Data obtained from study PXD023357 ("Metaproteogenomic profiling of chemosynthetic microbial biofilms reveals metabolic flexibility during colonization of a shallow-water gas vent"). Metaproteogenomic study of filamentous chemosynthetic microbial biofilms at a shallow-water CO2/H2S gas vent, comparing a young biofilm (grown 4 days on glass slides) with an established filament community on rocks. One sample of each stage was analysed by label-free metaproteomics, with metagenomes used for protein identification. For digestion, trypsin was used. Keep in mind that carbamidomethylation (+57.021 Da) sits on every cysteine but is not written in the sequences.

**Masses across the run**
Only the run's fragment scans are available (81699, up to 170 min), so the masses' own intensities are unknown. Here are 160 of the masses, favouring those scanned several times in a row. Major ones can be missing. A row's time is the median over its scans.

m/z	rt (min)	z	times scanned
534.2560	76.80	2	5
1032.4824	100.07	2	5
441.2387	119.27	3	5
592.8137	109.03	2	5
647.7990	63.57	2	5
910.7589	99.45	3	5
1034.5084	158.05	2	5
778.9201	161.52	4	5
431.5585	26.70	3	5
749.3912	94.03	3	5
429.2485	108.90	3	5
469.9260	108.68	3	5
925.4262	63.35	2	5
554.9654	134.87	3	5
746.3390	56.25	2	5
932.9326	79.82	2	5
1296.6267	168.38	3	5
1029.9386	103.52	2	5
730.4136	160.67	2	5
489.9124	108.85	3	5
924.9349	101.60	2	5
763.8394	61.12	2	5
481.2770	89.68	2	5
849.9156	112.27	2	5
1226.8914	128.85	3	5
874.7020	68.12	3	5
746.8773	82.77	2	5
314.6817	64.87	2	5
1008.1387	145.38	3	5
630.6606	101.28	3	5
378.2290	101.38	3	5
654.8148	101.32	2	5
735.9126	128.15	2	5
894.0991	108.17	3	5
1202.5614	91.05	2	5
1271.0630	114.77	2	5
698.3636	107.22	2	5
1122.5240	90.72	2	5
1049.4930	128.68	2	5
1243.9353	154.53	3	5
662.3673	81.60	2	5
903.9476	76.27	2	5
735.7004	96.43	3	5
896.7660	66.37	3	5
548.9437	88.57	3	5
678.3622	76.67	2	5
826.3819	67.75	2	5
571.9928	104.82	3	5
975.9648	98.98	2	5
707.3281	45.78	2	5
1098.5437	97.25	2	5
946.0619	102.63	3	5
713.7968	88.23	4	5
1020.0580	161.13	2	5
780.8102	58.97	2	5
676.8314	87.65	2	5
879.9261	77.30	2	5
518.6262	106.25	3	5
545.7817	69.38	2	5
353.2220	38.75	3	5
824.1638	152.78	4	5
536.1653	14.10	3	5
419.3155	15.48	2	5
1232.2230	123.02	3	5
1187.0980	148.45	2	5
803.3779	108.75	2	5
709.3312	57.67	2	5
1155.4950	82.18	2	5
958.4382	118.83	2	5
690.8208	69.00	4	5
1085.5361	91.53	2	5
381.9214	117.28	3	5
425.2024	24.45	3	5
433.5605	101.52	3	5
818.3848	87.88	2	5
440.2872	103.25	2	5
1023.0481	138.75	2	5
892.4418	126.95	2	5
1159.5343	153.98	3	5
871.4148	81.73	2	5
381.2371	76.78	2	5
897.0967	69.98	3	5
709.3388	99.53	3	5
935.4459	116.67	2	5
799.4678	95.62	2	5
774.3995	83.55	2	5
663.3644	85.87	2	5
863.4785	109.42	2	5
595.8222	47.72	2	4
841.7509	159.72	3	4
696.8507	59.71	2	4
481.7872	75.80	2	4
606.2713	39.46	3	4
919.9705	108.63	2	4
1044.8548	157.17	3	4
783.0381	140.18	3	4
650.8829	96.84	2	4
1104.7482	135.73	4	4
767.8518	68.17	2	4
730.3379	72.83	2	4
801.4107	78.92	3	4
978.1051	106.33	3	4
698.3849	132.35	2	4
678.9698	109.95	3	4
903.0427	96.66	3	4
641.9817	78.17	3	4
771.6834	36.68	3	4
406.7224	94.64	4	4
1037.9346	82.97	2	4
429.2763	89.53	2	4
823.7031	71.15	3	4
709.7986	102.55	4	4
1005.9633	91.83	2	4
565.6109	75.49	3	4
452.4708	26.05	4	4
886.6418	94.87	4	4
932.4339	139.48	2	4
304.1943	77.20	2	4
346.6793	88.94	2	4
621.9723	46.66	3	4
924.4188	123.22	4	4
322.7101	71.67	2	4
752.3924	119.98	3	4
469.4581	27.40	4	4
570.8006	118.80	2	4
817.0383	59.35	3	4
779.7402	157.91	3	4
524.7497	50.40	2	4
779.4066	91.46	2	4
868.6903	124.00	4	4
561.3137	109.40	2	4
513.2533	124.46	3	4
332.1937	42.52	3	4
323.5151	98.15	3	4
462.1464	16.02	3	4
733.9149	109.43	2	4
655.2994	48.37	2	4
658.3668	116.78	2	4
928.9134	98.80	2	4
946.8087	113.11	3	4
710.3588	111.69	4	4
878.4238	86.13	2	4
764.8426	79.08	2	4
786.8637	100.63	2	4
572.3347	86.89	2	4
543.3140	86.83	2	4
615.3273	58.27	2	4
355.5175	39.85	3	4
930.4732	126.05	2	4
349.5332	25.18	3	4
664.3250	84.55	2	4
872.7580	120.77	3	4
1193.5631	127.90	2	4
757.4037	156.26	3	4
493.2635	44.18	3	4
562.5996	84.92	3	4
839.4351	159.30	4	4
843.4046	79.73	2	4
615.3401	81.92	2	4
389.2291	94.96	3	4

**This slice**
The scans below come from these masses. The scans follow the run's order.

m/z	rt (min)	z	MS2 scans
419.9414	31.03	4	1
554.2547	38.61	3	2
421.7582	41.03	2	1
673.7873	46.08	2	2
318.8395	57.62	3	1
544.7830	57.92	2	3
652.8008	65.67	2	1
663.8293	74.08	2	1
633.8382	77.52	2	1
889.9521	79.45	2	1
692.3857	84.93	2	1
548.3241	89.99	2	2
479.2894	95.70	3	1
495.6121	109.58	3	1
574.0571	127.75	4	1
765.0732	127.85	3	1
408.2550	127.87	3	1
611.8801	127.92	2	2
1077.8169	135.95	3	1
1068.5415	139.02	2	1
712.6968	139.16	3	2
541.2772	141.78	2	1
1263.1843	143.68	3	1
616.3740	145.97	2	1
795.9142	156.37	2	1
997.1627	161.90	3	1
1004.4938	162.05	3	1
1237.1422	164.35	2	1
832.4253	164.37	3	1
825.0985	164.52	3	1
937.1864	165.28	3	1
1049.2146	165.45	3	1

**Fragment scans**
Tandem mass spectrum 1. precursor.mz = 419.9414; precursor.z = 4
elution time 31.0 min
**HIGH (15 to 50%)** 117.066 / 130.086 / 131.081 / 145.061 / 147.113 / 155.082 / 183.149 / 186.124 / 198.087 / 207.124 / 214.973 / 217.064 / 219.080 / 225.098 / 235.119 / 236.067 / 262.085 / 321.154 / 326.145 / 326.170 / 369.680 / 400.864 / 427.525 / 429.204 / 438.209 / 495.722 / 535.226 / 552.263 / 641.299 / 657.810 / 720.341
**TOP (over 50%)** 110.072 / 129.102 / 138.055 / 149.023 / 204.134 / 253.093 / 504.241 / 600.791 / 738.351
Annotated peaks: 147.113 y(1); 204.134 y(2); 504.241 y(6); 641.299 y(7); 321.154 y(7)^2+; 738.351 y(8); 369.680 y(8)^2+; 438.209 y(9)^2+; 495.722 y(10)^2+; 552.263 y(11)^2+; 600.791 y(12)^2+; 400.864 y(12)^3+; 657.810 y(13)^2+; 145.061 b(2); 129.102 y(1)-H2O; 130.086 y(1)-NH3; 186.124 y(2)-H2O; 429.204 y(5)-H2O; 720.341 y(8)-H2O; 198.087 b(3)-H2O; 117.066 a(2); 207.124 int. HP-CO; 219.080 int. AM(+15.99); 225.098 int. DH-CO; 235.119 int. HP; 253.093 int. DH; 262.085 int. M(+15.99)N; 326.170 int. PID; 535.226 int. PHGGGE; 110.072 imm. H
Proposed peptide: GSAM(+15.99)NPIDHPHGGGEGK
Match probability: 99%

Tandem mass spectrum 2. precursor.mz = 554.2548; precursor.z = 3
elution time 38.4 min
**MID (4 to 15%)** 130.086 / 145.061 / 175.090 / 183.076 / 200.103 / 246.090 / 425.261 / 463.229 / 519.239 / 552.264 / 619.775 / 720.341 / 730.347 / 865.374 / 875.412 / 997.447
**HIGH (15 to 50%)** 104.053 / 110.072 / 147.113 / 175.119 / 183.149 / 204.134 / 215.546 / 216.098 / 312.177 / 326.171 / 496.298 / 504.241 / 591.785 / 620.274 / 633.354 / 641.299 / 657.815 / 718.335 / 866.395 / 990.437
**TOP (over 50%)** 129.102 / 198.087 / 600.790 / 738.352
Against scan 1, the neutral mass is about 15.99 Da lighter. Recurring here: that scan's y(1), y(2), y(6), y(7), y(8), y(11)^2+, y(12)^2+ and y(13)^2+.
Annotated peaks: 147.113 y(1); 204.134 y(2); 504.241 y(6); 641.299 y(7); 738.352 y(8); 875.412 y(9); 990.437 y(10); 552.264 y(11)^2+; 600.790 y(12)^2+; 657.815 y(13)^2+; 145.061 b(2); 216.098 b(3); 129.102 y(1)-H2O; 130.086 y(1)-NH3; 720.341 y(8)-H2O; 591.785 y(12)-H2O^2+; 198.087 b(3)-H2O; 246.090 int. MN; 326.171 int. PID; 463.229 int. PIDH; 104.053 imm. M; 110.072 imm. H
Proposed peptide: GSAMNPIDHPHGGGEGK
Match probability: 99%

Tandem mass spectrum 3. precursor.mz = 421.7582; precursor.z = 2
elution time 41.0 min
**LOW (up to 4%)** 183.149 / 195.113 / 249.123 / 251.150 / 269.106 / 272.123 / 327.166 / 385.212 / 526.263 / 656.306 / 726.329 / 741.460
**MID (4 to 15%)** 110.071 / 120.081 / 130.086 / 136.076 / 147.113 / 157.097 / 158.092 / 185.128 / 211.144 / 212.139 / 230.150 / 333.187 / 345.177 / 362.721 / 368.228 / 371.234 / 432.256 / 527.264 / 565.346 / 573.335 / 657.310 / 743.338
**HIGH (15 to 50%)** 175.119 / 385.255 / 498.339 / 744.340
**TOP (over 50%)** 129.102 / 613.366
Annotated peaks: 175.119 y(1); 385.255 y(3); 498.339 y(4); 613.366 y(5); 741.460 y(6); 371.234 y(6)^2+; 230.150 b(2); 345.177 b(3); 158.092 y(1)-NH3; 368.228 y(3)-NH3; 362.721 y(6)-NH3^2+; 212.139 b(2)-H2O; 327.166 b(3)-H2O; 183.149 int. IP-CO; 211.144 int. IP
Proposed peptide: TKDIPIR
Match probability: 85%

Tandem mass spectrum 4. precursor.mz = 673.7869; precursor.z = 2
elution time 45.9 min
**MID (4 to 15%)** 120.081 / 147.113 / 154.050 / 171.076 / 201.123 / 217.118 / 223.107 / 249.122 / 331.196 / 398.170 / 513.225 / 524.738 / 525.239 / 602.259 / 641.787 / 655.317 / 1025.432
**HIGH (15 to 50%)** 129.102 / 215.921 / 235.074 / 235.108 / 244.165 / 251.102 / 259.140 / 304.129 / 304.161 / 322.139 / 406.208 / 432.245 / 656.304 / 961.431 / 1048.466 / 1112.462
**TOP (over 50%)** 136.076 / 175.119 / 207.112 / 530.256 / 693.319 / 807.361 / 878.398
Annotated peaks: 175.119 y(1); 304.161 y(2); 530.256 y(4); 693.319 y(5); 807.361 y(6); 878.398 y(7); 1025.432 y(8); 513.225 y(8)^2+; 1112.462 y(9); 235.108 b(2); 322.139 b(3); 961.431 y(8)-CH4SO; 1048.466 y(9)-CH4SO; 304.129 b(3)-H2O; 207.112 a(2); 641.787 parent-CH4SO^2+; 223.107 int. YS-CO; 235.074 int. SM(+15.99); 251.102 int. YS; 136.076 imm. Y
Proposed peptide: AYSM(+15.99)ANYPEER
Match probability: 99%

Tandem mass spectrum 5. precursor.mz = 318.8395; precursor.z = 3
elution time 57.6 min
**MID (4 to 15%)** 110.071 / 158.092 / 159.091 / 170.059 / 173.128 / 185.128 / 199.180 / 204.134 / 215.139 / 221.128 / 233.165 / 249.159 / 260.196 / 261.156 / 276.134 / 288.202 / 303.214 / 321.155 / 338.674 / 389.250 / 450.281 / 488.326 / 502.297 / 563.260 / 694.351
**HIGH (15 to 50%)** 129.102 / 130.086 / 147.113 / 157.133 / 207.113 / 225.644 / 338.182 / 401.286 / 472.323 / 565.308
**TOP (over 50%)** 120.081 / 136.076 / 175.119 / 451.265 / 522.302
Annotated peaks: 175.119 y(1); 303.214 y(2); 450.281 y(3); 225.644 y(3)^2+; 565.308 y(4); 694.351 y(5); 261.156 b(2); 158.092 y(1)-NH3; 338.674 y(5)-H2O^2+; 233.165 a(2); 120.081 imm. F
Proposed peptide: FIEN(+0.98)FKR
Match probability: 99%

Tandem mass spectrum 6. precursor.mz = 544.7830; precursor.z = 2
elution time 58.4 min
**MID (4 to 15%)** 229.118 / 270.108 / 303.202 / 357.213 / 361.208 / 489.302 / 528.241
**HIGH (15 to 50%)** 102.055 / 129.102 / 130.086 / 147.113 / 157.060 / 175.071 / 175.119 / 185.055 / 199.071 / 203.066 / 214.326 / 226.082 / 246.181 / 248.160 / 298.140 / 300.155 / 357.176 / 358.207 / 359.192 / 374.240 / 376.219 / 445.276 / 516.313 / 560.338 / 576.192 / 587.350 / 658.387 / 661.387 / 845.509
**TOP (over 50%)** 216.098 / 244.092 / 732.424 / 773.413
Annotated peaks: 147.113 y(1); 246.181 y(2); 303.202 y(3); 374.240 y(4); 445.276 y(5); 516.313 y(6); 587.350 y(7); 658.387 y(8); 773.413 y(9); 203.066 b(2); 129.102 y(1)-H2O; 130.086 y(1)-NH3; 357.213 y(4)-NH3; 185.055 b(2)-H2O; 298.140 b(3)-H2O; 175.071 a(2); 229.118 int. ID; 300.155 int. IDA
Proposed peptide: DSIDAAAAAGVK
Match probability: 99%

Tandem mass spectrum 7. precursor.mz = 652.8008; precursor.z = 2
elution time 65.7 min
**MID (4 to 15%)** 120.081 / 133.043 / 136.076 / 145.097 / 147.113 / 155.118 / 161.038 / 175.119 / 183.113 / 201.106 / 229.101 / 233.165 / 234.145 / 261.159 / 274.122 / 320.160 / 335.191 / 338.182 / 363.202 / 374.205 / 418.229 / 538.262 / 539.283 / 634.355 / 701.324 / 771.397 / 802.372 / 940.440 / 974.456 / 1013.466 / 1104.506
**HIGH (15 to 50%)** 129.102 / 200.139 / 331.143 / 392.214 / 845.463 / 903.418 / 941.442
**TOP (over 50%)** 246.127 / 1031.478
Annotated peaks: 175.119 y(1); 338.182 y(2); 538.262 y(4); 701.324 y(5); 802.372 y(6); 903.418 y(7); 974.456 y(8); 1031.478 y(9); 274.122 b(2); 331.143 b(3); 1013.466 y(9)-H2O; 133.043 a(1); 246.127 a(2); 136.076 imm. Y
Proposed peptide: CIGATTYAEYR
Match probability: 99%

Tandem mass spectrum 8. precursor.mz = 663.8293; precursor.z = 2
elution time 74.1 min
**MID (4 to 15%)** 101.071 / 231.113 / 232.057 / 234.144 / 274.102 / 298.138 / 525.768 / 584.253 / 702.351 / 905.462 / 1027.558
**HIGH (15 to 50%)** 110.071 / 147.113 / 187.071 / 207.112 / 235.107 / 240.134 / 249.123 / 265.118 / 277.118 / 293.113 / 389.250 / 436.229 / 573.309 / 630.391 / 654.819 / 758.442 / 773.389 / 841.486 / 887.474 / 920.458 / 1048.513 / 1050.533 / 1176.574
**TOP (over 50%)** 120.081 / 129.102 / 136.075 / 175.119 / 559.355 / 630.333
Annotated peaks: 175.119 y(1); 630.333 y(5); 887.474 y(7); 1050.533 y(8); 525.768 y(8)^2+; 277.118 b(2); 249.123 a(2); 654.819 parent-H2O^2+; 265.118 int. YE-CO; 293.113 int. YE; 120.081 imm. F; 136.075 imm. Y
Proposed peptide: EFYEKPTWAR
Match probability: 98%

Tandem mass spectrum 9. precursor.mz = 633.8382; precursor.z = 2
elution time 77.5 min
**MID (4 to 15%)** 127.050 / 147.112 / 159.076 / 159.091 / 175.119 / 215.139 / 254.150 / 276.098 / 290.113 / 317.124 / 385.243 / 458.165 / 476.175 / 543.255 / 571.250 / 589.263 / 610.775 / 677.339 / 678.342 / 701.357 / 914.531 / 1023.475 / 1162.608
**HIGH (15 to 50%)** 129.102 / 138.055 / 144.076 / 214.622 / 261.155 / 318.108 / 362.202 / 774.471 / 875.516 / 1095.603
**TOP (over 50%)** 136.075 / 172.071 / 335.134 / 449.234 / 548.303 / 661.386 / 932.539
Annotated peaks: 147.112 y(1); 261.155 y(2); 362.202 y(3); 449.234 y(4); 548.303 y(5); 661.386 y(6); 774.471 y(7); 875.516 y(8); 932.539 y(9); 1095.603 y(10); 172.071 b(2); 335.134 b(3); 129.102 y(1)-H2O; 914.531 y(9)-H2O; 317.124 b(3)-H2O; 318.108 b(3)-NH3; 476.175 b(5)-NH3; 589.263 b(6)-NH3; 701.357 b(7)-H2O; 144.076 a(2); 159.076 int. GT; 215.139 int. TL; 385.243 int. GTLI; 136.075 imm. Y
Proposed peptide: NGYGTLIVSTNK
Match probability: 99%

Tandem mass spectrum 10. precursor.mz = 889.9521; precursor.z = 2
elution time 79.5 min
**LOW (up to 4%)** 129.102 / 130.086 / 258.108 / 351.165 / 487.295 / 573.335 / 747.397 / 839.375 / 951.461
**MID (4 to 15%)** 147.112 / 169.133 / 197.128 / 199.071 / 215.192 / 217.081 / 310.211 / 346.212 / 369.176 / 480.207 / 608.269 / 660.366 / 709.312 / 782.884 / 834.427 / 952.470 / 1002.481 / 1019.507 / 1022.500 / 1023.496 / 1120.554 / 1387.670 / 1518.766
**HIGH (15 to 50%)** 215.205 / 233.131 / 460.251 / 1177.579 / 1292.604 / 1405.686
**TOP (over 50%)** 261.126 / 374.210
Annotated peaks: 147.112 y(1); 346.212 y(3); 460.251 y(4); 573.335 y(5); 660.366 y(6); 747.397 y(7); 834.427 y(8); 1019.507 y(10); 1120.554 y(11); 1177.579 y(12); 1292.604 y(13); 1405.686 y(14); 1518.766 y(15); 261.126 b(2); 374.210 b(3); 487.295 b(4); 129.102 y(1)-H2O; 130.086 y(1)-NH3; 1002.481 y(10)-NH3; 1387.670 y(14)-H2O; 197.128 b(2)-CH4SO; 310.211 b(3)-CH4SO; 233.131 a(2)
Proposed peptide: M(+15.99)LILDGTQGSSSINQAK
Match probability: 99%

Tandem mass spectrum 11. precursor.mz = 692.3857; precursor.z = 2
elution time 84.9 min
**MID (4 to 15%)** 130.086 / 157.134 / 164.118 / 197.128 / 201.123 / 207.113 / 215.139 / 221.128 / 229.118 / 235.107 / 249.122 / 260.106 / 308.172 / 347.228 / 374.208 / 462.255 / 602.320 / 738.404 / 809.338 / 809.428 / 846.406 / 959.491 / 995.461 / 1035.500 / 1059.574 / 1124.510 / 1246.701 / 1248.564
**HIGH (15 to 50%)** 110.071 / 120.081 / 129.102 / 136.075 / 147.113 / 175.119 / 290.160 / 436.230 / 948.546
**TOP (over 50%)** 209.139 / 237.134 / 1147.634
Annotated peaks: 147.113 y(1); 347.228 y(3); 462.255 y(4); 308.172 b(2); 809.428 b(6); 129.102 y(1)-H2O; 130.086 y(1)-NH3; 1059.574 y(9)-NH3; 290.160 b(2)-H2O; 374.208 int. YLP; 110.071 imm. H; 136.075 imm. Y
Proposed peptide: K(+42.01)HYLPQLDSLK
Match probability: 60%

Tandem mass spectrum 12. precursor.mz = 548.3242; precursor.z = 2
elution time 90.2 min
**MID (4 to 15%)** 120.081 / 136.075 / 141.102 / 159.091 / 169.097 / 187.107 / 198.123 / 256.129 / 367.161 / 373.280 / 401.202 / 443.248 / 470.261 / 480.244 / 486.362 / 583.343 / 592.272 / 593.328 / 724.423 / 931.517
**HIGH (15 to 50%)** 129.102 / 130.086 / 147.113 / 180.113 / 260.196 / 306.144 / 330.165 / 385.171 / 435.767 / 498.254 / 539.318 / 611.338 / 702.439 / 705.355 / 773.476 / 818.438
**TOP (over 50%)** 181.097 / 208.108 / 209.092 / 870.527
Annotated peaks: 147.113 y(1); 260.196 y(2); 373.280 y(3); 486.362 y(4); 702.439 y(6); 773.476 y(7); 870.527 y(8); 435.767 y(8)^2+; 129.102 y(1)-H2O; 130.086 y(1)-NH3; 208.108 b(2)-H2O; 209.092 b(2)-NH3; 306.144 b(3)-NH3; 592.272 b(6)-H2O; 705.355 b(7)-H2O; 818.438 b(8)-H2O; 931.517 b(9)-H2O; 198.123 a(2); 539.318 parent-H2O^2+; 141.102 int. PA-CO; 169.097 int. PA; 256.129 int. PAS; 330.165 int. SEL; 385.171 int. PASE; 401.202 int. ASEL; 443.248 int. SELI; 498.254 int. PASEL; 611.338 int. PASELI
Proposed peptide: QPPASELILK
Match probability: 99%

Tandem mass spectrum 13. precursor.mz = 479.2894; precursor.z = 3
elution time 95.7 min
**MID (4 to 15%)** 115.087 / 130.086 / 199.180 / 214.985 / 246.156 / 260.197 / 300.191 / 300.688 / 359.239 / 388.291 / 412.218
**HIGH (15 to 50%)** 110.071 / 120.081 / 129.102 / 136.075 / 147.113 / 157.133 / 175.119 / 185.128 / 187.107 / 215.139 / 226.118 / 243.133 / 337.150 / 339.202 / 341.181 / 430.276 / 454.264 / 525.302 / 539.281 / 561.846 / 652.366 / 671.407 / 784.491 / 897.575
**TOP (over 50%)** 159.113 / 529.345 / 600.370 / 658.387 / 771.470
Annotated peaks: -
Proposed peptide: unknown

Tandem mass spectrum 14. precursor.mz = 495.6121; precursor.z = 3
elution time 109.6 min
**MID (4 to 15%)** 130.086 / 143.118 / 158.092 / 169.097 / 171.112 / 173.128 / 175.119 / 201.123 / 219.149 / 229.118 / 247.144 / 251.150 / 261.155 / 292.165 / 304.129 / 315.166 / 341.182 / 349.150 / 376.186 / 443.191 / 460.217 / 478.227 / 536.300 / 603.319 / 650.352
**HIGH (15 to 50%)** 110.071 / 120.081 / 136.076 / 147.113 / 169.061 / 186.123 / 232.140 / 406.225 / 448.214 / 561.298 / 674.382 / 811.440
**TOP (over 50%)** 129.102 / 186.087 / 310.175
Annotated peaks: 175.119 y(1); 232.140 y(2); 448.214 y(4); 536.300 y(9)^2+; 650.352 y(11)^2+; 186.123 b(2); 315.166 b(3); 561.298 b(5); 674.382 b(6); 811.440 b(7); 406.225 b(7)^2+; 158.092 y(1)-NH3; 169.097 b(2)-NH3; 376.186 int. EVF; 110.071 imm. H; 120.081 imm. F
Proposed peptide: GKEVFLHLITDGR
Match probability: 99%

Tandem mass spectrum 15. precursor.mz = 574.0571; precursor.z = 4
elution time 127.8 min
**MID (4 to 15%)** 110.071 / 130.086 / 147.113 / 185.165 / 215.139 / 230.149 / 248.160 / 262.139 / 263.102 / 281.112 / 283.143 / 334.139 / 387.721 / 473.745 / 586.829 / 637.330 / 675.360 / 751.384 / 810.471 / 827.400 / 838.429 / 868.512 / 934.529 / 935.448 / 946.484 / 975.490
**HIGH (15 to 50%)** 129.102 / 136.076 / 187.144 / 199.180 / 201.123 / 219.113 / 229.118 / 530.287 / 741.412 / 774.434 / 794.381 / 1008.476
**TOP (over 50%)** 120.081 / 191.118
Annotated peaks: 147.113 y(1); 248.160 y(2); 774.434 y(7); 387.721 y(7)^2+; 946.484 y(9); 473.745 y(9)^2+; 530.287 y(10)^2+; 586.829 y(11)^2+; 794.381 b(6); 1008.476 b(8); 129.102 y(1)-H2O; 130.086 y(1)-NH3; 230.149 y(2)-H2O; 741.412 y(14)-H2O^2+; 751.384 b(13)-H2O^2+; 283.143 a(2); 201.123 int. EV-CO; 229.118 int. EV; 120.081 imm. F; 136.076 imm. Y
Proposed peptide: YFRPTEVDLLLGDPTKAETK
Match probability: 90%

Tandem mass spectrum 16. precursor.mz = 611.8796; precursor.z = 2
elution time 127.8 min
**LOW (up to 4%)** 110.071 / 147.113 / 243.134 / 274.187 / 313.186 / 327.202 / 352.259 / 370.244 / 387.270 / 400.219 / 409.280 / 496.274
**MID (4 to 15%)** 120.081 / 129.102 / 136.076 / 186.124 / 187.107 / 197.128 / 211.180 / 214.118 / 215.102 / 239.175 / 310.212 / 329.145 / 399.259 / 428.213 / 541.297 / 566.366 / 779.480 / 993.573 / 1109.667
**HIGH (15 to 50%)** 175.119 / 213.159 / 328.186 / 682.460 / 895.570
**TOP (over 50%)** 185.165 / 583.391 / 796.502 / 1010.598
Annotated peaks: 175.119 y(1); 274.187 y(2); 387.270 y(3); 583.391 y(5); 682.460 y(6); 796.502 y(7); 895.570 y(8); 1010.598 y(9); 1109.667 y(10); 213.159 b(2); 328.186 b(3); 541.297 b(5); 370.244 y(3)-NH3; 566.366 y(5)-NH3; 779.480 y(7)-NH3; 993.573 y(9)-NH3; 185.165 a(2); 186.124 int. VN-CO; 187.107 int. VD-CO; 197.128 int. VP; 214.118 int. VN; 215.102 int. VD; 310.212 int. PVI; 313.186 int. VNV; 329.145 int. DVN; 409.280 int. VPVI; 428.213 int. VDVN
Proposed peptide: LVDVNVPVIVR
Match probability: 99%

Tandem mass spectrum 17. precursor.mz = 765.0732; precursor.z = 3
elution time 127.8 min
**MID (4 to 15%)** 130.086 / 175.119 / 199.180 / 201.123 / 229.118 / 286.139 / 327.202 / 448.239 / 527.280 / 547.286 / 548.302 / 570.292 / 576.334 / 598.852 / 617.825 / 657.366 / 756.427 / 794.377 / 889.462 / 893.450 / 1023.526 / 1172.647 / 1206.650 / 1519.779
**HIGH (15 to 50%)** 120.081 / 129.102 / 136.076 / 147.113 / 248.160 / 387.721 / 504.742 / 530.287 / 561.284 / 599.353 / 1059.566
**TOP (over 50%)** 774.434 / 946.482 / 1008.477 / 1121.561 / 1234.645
The same neutral mass as scan 15, in a different charge state and at about the same time. Recurring here: that scan's b(6), b(8), y(1), y(2), y(7), y(7)^2+, y(9) and y(10)^2+.
Annotated peaks: 147.113 y(1); 248.160 y(2); 448.239 y(4); 576.334 y(5); 774.434 y(7); 387.721 y(7)^2+; 889.462 y(8); 946.482 y(9); 1059.566 y(10); 530.287 y(10)^2+; 1172.647 y(11); 794.377 b(6); 893.450 b(7); 1008.477 b(8); 504.742 b(8)^2+; 1121.561 b(9); 561.284 b(9)^2+; 1234.645 b(10); 617.825 b(10)^2+; 1519.779 b(13); 1023.526 b(18)^2+; 129.102 y(1)-H2O; 130.086 y(1)-NH3; 756.427 y(7)-H2O; 1206.650 a(10); 201.123 int. EV-CO; 229.118 int. EV; 286.139 int. LGD; 327.202 int. PTK; 527.280 int. PTKAE; 120.081 imm. F; 136.076 imm. Y
Proposed peptide: YFRPTEVDLLLGDPTKAETK
Match probability: 99%

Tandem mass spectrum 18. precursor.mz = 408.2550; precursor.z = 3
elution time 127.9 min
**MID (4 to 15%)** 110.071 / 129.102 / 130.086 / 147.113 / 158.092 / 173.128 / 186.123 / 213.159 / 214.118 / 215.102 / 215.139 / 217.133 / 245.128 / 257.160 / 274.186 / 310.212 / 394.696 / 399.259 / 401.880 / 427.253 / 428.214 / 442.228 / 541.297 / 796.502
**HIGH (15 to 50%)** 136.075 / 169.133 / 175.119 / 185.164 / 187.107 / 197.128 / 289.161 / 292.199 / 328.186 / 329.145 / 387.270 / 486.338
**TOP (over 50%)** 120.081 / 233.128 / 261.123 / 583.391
The same neutral mass as scan 16, at another charge and at about the same time. The peaks in common include scan 16's b(2), b(3), b(5), y(1), y(2), y(3), y(5) and y(7).
Annotated peaks: 175.119 y(1); 274.186 y(2); 387.270 y(3); 486.338 y(4); 583.391 y(5); 292.199 y(5)^2+; 796.502 y(7); 213.159 b(2); 328.186 b(3); 427.253 b(4); 541.297 b(5); 158.092 y(1)-NH3; 257.160 y(2)-NH3; 185.164 a(2); 399.259 a(4); 310.212 int. PVI; 329.145 int. DVN; 428.214 int. VDVN
Proposed peptide: LVDVNVPVIVR
Match probability: 99%

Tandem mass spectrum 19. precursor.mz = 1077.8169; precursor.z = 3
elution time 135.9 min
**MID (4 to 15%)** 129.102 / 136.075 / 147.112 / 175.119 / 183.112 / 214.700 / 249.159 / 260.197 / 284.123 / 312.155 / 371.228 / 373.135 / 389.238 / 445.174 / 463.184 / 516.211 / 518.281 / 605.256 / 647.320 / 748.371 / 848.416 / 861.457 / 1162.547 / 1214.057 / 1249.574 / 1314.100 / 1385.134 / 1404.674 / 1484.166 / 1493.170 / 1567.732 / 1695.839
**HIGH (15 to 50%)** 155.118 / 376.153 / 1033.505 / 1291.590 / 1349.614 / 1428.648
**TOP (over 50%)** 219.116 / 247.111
Annotated peaks: 147.112 y(1); 260.197 y(2); 389.238 y(3); 518.281 y(4); 748.371 y(6); 861.457 y(7); 1033.505 y(9); 1162.547 y(10); 1291.590 y(11); 1404.674 y(12); 1567.732 y(13); 1695.839 y(14); 848.416 y(14)^2+; 1214.057 y(20)^2+; 1249.574 y(21)^2+; 1314.100 y(22)^2+; 1349.614 y(23)^2+; 1385.134 y(24)^2+; 1428.648 y(25)^2+; 1493.170 y(26)^2+; 247.111 b(2); 376.153 b(3); 463.184 b(4); 605.256 b(6); 129.102 y(1)-H2O; 371.228 y(3)-H2O; 1484.166 y(26)-H2O^2+; 183.112 b(2)-CH4SO; 312.155 b(3)-CH4SO; 445.174 b(4)-H2O; 516.211 b(5)-H2O; 219.116 a(2); 373.135 int. NEE; 136.075 imm. Y
Proposed peptide: M(+15.99)VESAAEANEELMDKYLEEGDLSE(+14.02)EEIK
Match probability: 70%

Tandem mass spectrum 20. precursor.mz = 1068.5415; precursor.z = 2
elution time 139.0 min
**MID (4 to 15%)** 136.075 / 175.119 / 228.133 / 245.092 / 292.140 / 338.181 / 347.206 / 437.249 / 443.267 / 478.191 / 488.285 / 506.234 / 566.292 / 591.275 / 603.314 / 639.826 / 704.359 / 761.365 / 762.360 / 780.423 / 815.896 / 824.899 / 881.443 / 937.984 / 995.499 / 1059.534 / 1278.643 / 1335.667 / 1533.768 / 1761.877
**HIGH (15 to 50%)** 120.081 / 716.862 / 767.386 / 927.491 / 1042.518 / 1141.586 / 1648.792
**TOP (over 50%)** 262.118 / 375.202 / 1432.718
Annotated peaks: 175.119 y(1); 338.181 y(2); 437.249 y(3); 566.292 y(4); 780.423 y(6); 927.491 y(7); 1042.518 y(8); 1141.586 y(9); 1278.643 y(10); 639.826 y(10)^2+; 1335.667 y(11); 1432.718 y(12); 716.862 y(12)^2+; 1533.768 y(13); 767.386 y(13)^2+; 1648.792 y(14); 824.899 y(14)^2+; 1761.877 y(15); 881.443 y(15)^2+; 937.984 y(16)^2+; 262.118 b(2); 375.202 b(3); 488.285 b(4); 603.314 b(5); 704.359 b(6); 995.499 b(9); 815.896 y(14)-H2O^2+; 245.092 b(2)-NH3; 347.206 a(3); 1059.534 parent-H2O^2+; 228.133 int. NI; 292.140 int. PGH; 506.234 int. PGHVD; 120.081 imm. F; 136.075 imm. Y
Proposed peptide: FNIIDTPGHVDFTIEVYR
Match probability: 99%

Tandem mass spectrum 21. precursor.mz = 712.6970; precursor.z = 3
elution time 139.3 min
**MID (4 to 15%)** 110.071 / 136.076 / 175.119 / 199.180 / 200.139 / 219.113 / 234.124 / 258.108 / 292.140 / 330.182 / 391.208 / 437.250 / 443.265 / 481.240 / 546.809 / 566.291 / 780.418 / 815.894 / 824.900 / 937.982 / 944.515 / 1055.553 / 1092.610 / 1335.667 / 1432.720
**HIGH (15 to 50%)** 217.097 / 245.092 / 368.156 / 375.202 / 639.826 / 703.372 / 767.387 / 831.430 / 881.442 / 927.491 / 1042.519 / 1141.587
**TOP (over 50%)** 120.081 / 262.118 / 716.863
Same neutral mass as scan 20, at another charge and at about the same time. Shared peaks include scan 20's y(10)^2+, y(11), y(12), y(12)^2+, y(13)^2+, y(14)^2+, y(15)^2+ and y(16)^2+.
Annotated peaks: 175.119 y(1); 437.250 y(3); 566.291 y(4); 780.418 y(6); 927.491 y(7); 1042.519 y(8); 1141.587 y(9); 639.826 y(10)^2+; 1335.667 y(11); 1432.720 y(12); 716.863 y(12)^2+; 767.387 y(13)^2+; 824.900 y(14)^2+; 881.442 y(15)^2+; 937.982 y(16)^2+; 262.118 b(2); 375.202 b(3); 815.894 y(14)-H2O^2+; 245.092 b(2)-NH3; 234.124 a(2); 292.140 int. PGH; 391.208 int. PGHV; 110.071 imm. H; 120.081 imm. F; 136.076 imm. Y
Proposed peptide: FNIIDTPGHVDFTIEVYR
Match probability: 99%

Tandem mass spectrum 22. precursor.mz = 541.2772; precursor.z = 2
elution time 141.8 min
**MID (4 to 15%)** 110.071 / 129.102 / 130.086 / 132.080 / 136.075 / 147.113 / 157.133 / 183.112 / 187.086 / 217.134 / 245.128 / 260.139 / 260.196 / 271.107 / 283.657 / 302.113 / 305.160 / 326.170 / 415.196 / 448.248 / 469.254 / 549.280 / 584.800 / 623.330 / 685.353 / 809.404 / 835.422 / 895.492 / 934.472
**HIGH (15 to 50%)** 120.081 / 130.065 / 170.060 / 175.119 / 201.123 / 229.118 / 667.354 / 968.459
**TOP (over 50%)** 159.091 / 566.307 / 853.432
Annotated peaks: 175.119 y(1); 469.254 y(3); 566.307 y(4); 283.657 y(4)^2+; 667.354 y(5); 853.432 y(6); 968.459 y(7); 229.118 b(2); 415.196 b(3); 305.160 y(2)-NH3; 549.280 y(4)-NH3; 835.422 y(6)-H2O; 201.123 a(2); 217.134 int. PF-CO; 245.128 int. PF; 302.113 int. DW; 120.081 imm. F; 159.091 imm. W
Proposed peptide: IDWTPFFR
Match probability: 99%

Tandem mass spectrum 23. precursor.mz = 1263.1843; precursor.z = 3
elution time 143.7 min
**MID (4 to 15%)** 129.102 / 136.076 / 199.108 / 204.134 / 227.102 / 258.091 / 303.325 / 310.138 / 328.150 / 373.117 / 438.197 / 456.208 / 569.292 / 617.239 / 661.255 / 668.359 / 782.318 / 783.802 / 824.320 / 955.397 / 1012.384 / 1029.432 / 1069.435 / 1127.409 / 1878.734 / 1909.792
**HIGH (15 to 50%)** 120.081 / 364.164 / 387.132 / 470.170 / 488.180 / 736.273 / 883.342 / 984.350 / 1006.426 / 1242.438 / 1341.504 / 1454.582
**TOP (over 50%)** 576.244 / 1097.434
Annotated peaks: 204.134 y(2); 364.164 y(3); 576.244 y(5); 736.273 y(6); 883.342 y(7); 1012.384 y(8); 1127.409 y(9); 1242.438 y(10); 1341.504 y(11); 1454.582 y(12); 1909.792 y(16); 955.397 y(16)^2+; 661.255 b(6); 824.320 b(7); 984.350 b(8); 1097.434 b(9); 1878.734 b(15); 129.102 y(1)-H2O; 783.802 b(13)-H2O^2+; 1069.435 a(9); 199.108 int. PE-CO; 227.102 int. PE; 258.091 int. PC; 310.138 int. PET-H2O; 328.150 int. PET; 373.117 int. CPD; 387.132 int. PCE; 456.208 int. PETQ; 488.180 int. PCET; 569.292 int. PETQL; 668.359 int. PETQLV; 782.318 int. PCETFF; 120.081 imm. F; 136.076 imm. Y
Proposed peptide: DTYSGHYCIPCETFFPETQLVDDEFCPDCGK
Match probability: 99%

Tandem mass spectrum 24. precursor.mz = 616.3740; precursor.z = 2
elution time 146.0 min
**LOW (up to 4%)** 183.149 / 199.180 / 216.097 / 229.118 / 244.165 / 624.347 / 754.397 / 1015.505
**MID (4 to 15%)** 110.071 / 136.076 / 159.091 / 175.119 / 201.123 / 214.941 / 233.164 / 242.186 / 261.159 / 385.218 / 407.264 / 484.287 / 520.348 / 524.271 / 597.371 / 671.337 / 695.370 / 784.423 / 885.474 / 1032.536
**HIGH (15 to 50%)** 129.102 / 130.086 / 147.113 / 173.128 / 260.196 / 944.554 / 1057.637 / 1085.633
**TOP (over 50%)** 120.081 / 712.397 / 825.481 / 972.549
Annotated peaks: 147.113 y(1); 260.196 y(2); 407.264 y(3); 520.348 y(4); 385.218 b(3); 484.287 b(4); 597.371 b(5); 712.397 b(6); 825.481 b(7); 972.549 b(8); 1085.633 b(9); 129.102 y(1)-H2O; 130.086 y(1)-NH3; 242.186 y(2)-H2O; 1057.637 y(9)-H2O; 695.370 b(6)-NH3; 944.554 a(8); 201.123 int. LD-CO; 229.118 int. LD; 233.164 int. LF-CO; 261.159 int. LF; 120.081 imm. F
Proposed peptide: RLDVIDLFLK
Match probability: 99%

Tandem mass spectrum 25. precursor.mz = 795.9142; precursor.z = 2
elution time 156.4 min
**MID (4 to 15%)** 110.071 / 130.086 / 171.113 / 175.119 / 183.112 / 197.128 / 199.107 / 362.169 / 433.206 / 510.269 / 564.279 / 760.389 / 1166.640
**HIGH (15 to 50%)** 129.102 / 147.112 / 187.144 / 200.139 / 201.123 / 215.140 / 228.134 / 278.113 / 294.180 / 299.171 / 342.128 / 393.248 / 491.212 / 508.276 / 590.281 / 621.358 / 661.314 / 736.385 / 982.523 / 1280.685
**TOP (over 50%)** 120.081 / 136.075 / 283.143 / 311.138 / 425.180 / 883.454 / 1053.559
Annotated peaks: 147.112 y(1); 294.180 y(2); 393.248 y(3); 508.276 y(4); 621.358 y(5); 736.385 y(6); 883.454 y(7); 1166.640 y(10); 1280.685 y(11); 311.138 b(2); 425.180 b(3); 129.102 y(1)-H2O; 130.086 y(1)-NH3; 283.143 a(2); 171.113 int. VA; 278.113 int. YN; 362.169 int. DVF; 491.212 int. FDID; 120.081 imm. F; 136.075 imm. Y
Proposed peptide: FYNVAIFDIDVFK
Match probability: 99%

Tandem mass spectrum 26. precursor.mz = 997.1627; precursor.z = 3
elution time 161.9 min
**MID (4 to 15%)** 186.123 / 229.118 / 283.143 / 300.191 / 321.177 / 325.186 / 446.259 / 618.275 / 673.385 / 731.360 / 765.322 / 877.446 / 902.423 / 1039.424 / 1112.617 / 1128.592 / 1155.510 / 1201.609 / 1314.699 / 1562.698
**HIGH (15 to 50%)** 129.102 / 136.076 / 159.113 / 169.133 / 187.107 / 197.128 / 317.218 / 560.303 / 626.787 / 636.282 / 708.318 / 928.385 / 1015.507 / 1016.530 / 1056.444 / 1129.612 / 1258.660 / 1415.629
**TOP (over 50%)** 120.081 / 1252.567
Annotated peaks: 321.177 y(3); 636.282 y(6); 765.322 y(7); 928.385 y(8); 1056.444 y(9); 1155.510 y(10); 1252.567 y(11); 626.787 y(11)^2+; 1415.629 y(12); 708.318 y(12)^2+; 1562.698 y(13); 187.107 b(2); 300.191 b(3); 1201.609 b(11); 1314.699 b(12); 129.102 y(1)-H2O; 618.275 y(6)-H2O; 1039.424 y(9)-NH3; 159.113 a(2); 169.133 int. PV-CO; 197.128 int. PV; 325.186 int. PVQ; 731.360 int. PVYEEL; 120.081 imm. F; 136.076 imm. Y
Proposed peptide: SVLPVYEELNGLLFYPVQYEGEESSK
Match probability: 99%

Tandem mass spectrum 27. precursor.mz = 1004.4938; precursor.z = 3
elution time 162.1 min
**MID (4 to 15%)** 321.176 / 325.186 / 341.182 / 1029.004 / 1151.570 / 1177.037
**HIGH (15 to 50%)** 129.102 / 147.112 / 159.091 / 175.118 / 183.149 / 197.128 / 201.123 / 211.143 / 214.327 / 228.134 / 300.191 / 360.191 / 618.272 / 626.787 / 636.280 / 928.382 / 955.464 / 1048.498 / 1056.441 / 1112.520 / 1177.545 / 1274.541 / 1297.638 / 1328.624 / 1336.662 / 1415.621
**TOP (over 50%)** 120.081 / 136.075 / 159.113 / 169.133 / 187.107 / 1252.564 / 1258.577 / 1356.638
Against scan 26, the neutral mass is about 21.99 Da heavier. Shared peaks include scan 26's b(3), y(3), y(6), y(8), y(9), y(11), y(11)^2+ and y(12).
Annotated peaks: 147.112 y(1); 321.176 y(3); 636.280 y(6); 928.382 y(8); 1056.441 y(9); 1252.564 y(11); 626.787 y(11)^2+; 1415.621 y(12); 1112.520 y(19)^2+; 1177.037 y(20)^2+; 1258.577 y(21)^2+; 1356.638 y(23)^2+; 187.107 b(2); 300.191 b(3); 1336.662 b(12); 129.102 y(1)-H2O; 618.272 y(6)-H2O; 159.113 a(2); 169.133 int. PV-CO; 183.149 int. LP-CO; 197.128 int. PV; 211.143 int. LP; 228.134 int. LN; 325.186 int. PVQ; 360.191 int. PVY; 120.081 imm. F; 136.075 imm. Y; 1177.545 y(20)^2+ iso1
Proposed peptide: SVLPVYEELNGLLFYPVQYEGEESSK and a sodium ion in place of a proton (+21.982 Da), position not fixed by the fragments
Match probability: 90%

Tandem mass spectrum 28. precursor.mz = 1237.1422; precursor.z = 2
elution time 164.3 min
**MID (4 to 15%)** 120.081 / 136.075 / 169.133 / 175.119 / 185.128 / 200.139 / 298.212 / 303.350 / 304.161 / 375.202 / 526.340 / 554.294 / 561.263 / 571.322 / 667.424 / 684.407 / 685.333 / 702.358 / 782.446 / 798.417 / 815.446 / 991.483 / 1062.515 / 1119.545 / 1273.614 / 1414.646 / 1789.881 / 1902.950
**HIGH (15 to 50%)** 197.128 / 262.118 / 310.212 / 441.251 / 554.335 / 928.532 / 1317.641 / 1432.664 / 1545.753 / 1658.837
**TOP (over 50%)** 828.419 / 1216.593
Annotated peaks: 175.119 y(1); 304.161 y(2); 561.263 y(5); 828.419 y(8); 991.483 y(9); 1062.515 y(10); 1119.545 y(11); 1216.593 y(12); 1317.641 y(13); 1432.664 y(14); 1545.753 y(15); 1658.837 y(16); 1789.881 y(17); 1902.950 y(18); 262.118 b(2); 375.202 b(3); 571.322 b(5); 684.407 b(6); 815.446 b(7); 928.532 b(8); 1414.646 y(14)-H2O; 554.294 b(5)-NH3; 798.417 b(7)-NH3; 169.133 int. PV-CO; 197.128 int. PV; 310.212 int. IPV; 441.251 int. PVLM; 554.335 int. PVLML; 667.424 int. PVLMLI; 120.081 imm. F; 136.075 imm. Y
Proposed peptide: FNIPVLMLIDTPGAYPGLGAEER
Match probability: 99%

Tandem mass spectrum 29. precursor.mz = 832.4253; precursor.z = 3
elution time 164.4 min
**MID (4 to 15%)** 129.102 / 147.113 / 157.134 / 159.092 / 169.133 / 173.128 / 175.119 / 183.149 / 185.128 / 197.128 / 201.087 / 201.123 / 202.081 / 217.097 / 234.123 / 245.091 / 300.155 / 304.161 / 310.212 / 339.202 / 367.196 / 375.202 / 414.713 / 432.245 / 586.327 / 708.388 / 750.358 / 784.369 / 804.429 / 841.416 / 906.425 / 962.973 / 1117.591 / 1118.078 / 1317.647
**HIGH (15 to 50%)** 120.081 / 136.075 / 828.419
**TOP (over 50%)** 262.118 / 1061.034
Annotated peaks: 175.119 y(1); 304.161 y(2); 828.419 y(8); 414.713 y(8)^2+; 1317.647 y(13); 784.369 y(15)^2+; 906.425 y(17)^2+; 962.973 y(18)^2+; 1061.034 y(20)^2+; 262.118 b(2); 375.202 b(3); 245.091 b(2)-NH3; 234.123 a(2); 169.133 int. PV-CO; 197.128 int. PV; 201.087 int. AE; 310.212 int. IPV; 120.081 imm. F; 136.075 imm. Y
Proposed peptide: FNIPVLMLIDTPGAYPGLGAEER with a sodium ion in place of a proton (+21.982 Da); the site is not settled
Match probability: 40%

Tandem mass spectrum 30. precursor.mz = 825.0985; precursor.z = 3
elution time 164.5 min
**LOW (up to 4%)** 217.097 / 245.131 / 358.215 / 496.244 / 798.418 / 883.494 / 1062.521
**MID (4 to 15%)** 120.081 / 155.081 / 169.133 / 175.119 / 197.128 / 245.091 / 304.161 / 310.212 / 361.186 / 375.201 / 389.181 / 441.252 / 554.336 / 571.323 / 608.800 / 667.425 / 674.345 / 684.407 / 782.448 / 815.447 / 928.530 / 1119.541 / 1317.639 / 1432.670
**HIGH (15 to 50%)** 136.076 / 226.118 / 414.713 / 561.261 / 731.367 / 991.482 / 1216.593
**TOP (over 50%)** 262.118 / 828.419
Same neutral mass as scan 28, at another charge and at about the same time. The peaks in common include scan 28's y(5), y(8), y(9), y(10), y(11), y(12), y(13) and y(14).
Annotated peaks: 175.119 y(1); 304.161 y(2); 561.261 y(5); 674.345 y(6); 731.367 y(7); 828.419 y(8); 414.713 y(8)^2+; 991.482 y(9); 496.244 y(9)^2+; 1062.521 y(10); 1119.541 y(11); 1216.593 y(12); 608.800 y(12)^2+; 1317.639 y(13); 1432.670 y(14); 262.118 b(2); 375.201 b(3); 571.323 b(5); 684.407 b(6); 815.447 b(7); 928.530 b(8); 245.091 b(2)-NH3; 798.418 b(7)-NH3; 155.081 int. PG; 169.133 int. PV-CO; 197.128 int. PV; 226.118 int. PGA; 245.131 int. LM; 310.212 int. IPV; 358.215 int. LML; 389.181 int. PGAY; 441.252 int. PVLM; 554.336 int. PVLML; 120.081 imm. F; 136.076 imm. Y
Proposed peptide: FNIPVLMLIDTPGAYPGLGAEER
Match probability: 99%

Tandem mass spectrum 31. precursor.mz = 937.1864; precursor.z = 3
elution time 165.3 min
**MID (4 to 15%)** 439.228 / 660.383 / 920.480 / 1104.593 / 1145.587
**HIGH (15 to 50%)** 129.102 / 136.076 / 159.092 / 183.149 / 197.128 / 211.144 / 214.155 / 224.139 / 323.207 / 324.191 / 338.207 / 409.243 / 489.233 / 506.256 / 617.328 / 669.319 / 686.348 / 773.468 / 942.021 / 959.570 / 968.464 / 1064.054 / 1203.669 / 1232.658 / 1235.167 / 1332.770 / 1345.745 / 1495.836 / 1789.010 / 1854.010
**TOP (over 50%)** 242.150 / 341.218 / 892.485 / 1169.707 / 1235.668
Annotated peaks: 660.383 y(6); 773.468 y(7); 959.570 y(9); 1169.707 y(11); 1332.770 y(12); 1495.836 y(13); 242.150 b(2); 1789.010 y(16)-CH4SO; 224.139 b(2)-H2O; 338.207 b(3)-NH3; 214.155 a(2); 136.076 imm. Y
Proposed peptide: QLLPVYDKPM(+15.99)IYYPLSVLMLAGIR
Match probability: 90%

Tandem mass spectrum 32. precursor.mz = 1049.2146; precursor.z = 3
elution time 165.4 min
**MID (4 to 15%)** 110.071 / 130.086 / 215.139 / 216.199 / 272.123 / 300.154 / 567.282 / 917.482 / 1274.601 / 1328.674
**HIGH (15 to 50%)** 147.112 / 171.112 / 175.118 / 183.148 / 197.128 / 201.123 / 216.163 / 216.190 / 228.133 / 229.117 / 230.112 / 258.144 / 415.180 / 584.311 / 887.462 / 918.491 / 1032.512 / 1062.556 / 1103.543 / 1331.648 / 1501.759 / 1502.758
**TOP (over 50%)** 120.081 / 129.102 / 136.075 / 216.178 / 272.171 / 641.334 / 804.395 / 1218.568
Annotated peaks: 175.118 y(1); 272.171 y(2); 584.311 y(5); 641.334 y(6); 804.395 y(7); 917.482 y(8); 1032.512 y(9); 1103.543 y(10); 1218.568 y(11); 1331.648 y(12); 1501.759 y(14); 567.282 y(5)-NH3; 272.123 b(3)-H2O; 171.112 int. GL; 201.123 int. LD-CO; 228.133 int. NL; 229.117 int. LD; 258.144 int. ASV; 300.154 int. LDA; 415.180 int. LDAD; 136.075 imm. Y; 918.491 y(8) iso1; 1502.758 y(14) iso1
Proposed peptide: STTSVNLALALAADGASVGLLDADIYGPSQPR isolated at M+2
Match probability: 90%

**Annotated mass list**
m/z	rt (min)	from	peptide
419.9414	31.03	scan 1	GSAM(+15.99)NPIDHPHGGGEGK
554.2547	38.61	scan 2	GSAMNPIDHPHGGGEGK
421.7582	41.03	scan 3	TKDIPIR
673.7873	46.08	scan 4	AYSM(+15.99)ANYPEER
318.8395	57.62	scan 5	FIEN(+0.98)FKR
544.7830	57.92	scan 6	DSIDAAAAAGVK
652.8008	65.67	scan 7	CIGATTYAEYR
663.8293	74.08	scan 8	EFYEKPTWAR
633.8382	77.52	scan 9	NGYGTLIVSTNK
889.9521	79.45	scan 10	M(+15.99)LILDGTQGSSSINQAK
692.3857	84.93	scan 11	K(+42.01)HYLPQLDSLK (uncertain)
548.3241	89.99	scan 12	QPPASELILK
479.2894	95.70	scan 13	unassigned
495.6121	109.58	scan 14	GKEVFLHLITDGR
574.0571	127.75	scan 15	YFRPTEVDLLLGDPTKAETK
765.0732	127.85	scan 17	YFRPTEVDLLLGDPTKAETK
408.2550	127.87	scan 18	LVDVNVPVIVR
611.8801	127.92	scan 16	LVDVNVPVIVR
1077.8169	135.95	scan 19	M(+15.99)VESAAEANEELMDKYLEEGDLSE(+14.02)EEIK (uncertain)
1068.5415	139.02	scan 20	FNIIDTPGHVDFTIEVYR
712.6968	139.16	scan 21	FNIIDTPGHVDFTIEVYR
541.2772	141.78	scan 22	IDWTPFFR
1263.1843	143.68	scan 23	DTYSGHYCIPCETFFPETQLVDDEFCPDCGK
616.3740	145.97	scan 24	RLDVIDLFLK
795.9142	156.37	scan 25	FYNVAIFDIDVFK
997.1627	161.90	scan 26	SVLPVYEELNGLLFYPVQYEGEESSK
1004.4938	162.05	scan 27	SVLPVYEELNGLLFYPVQYEGEESSK plus a sodium ion in place of a proton (+21.982 Da), site not determined
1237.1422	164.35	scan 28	FNIPVLMLIDTPGAYPGLGAEER
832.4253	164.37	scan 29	FNIPVLMLIDTPGAYPGLGAEER + a sodium ion in place of a proton (+21.982 Da) (site open) (only a guess)
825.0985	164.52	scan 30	FNIPVLMLIDTPGAYPGLGAEER
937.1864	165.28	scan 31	QLLPVYDKPM(+15.99)IYYPLSVLMLAGIR
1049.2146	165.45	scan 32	STTSVNLALALAADGASVGLLDADIYGPSQPR isolated at M+2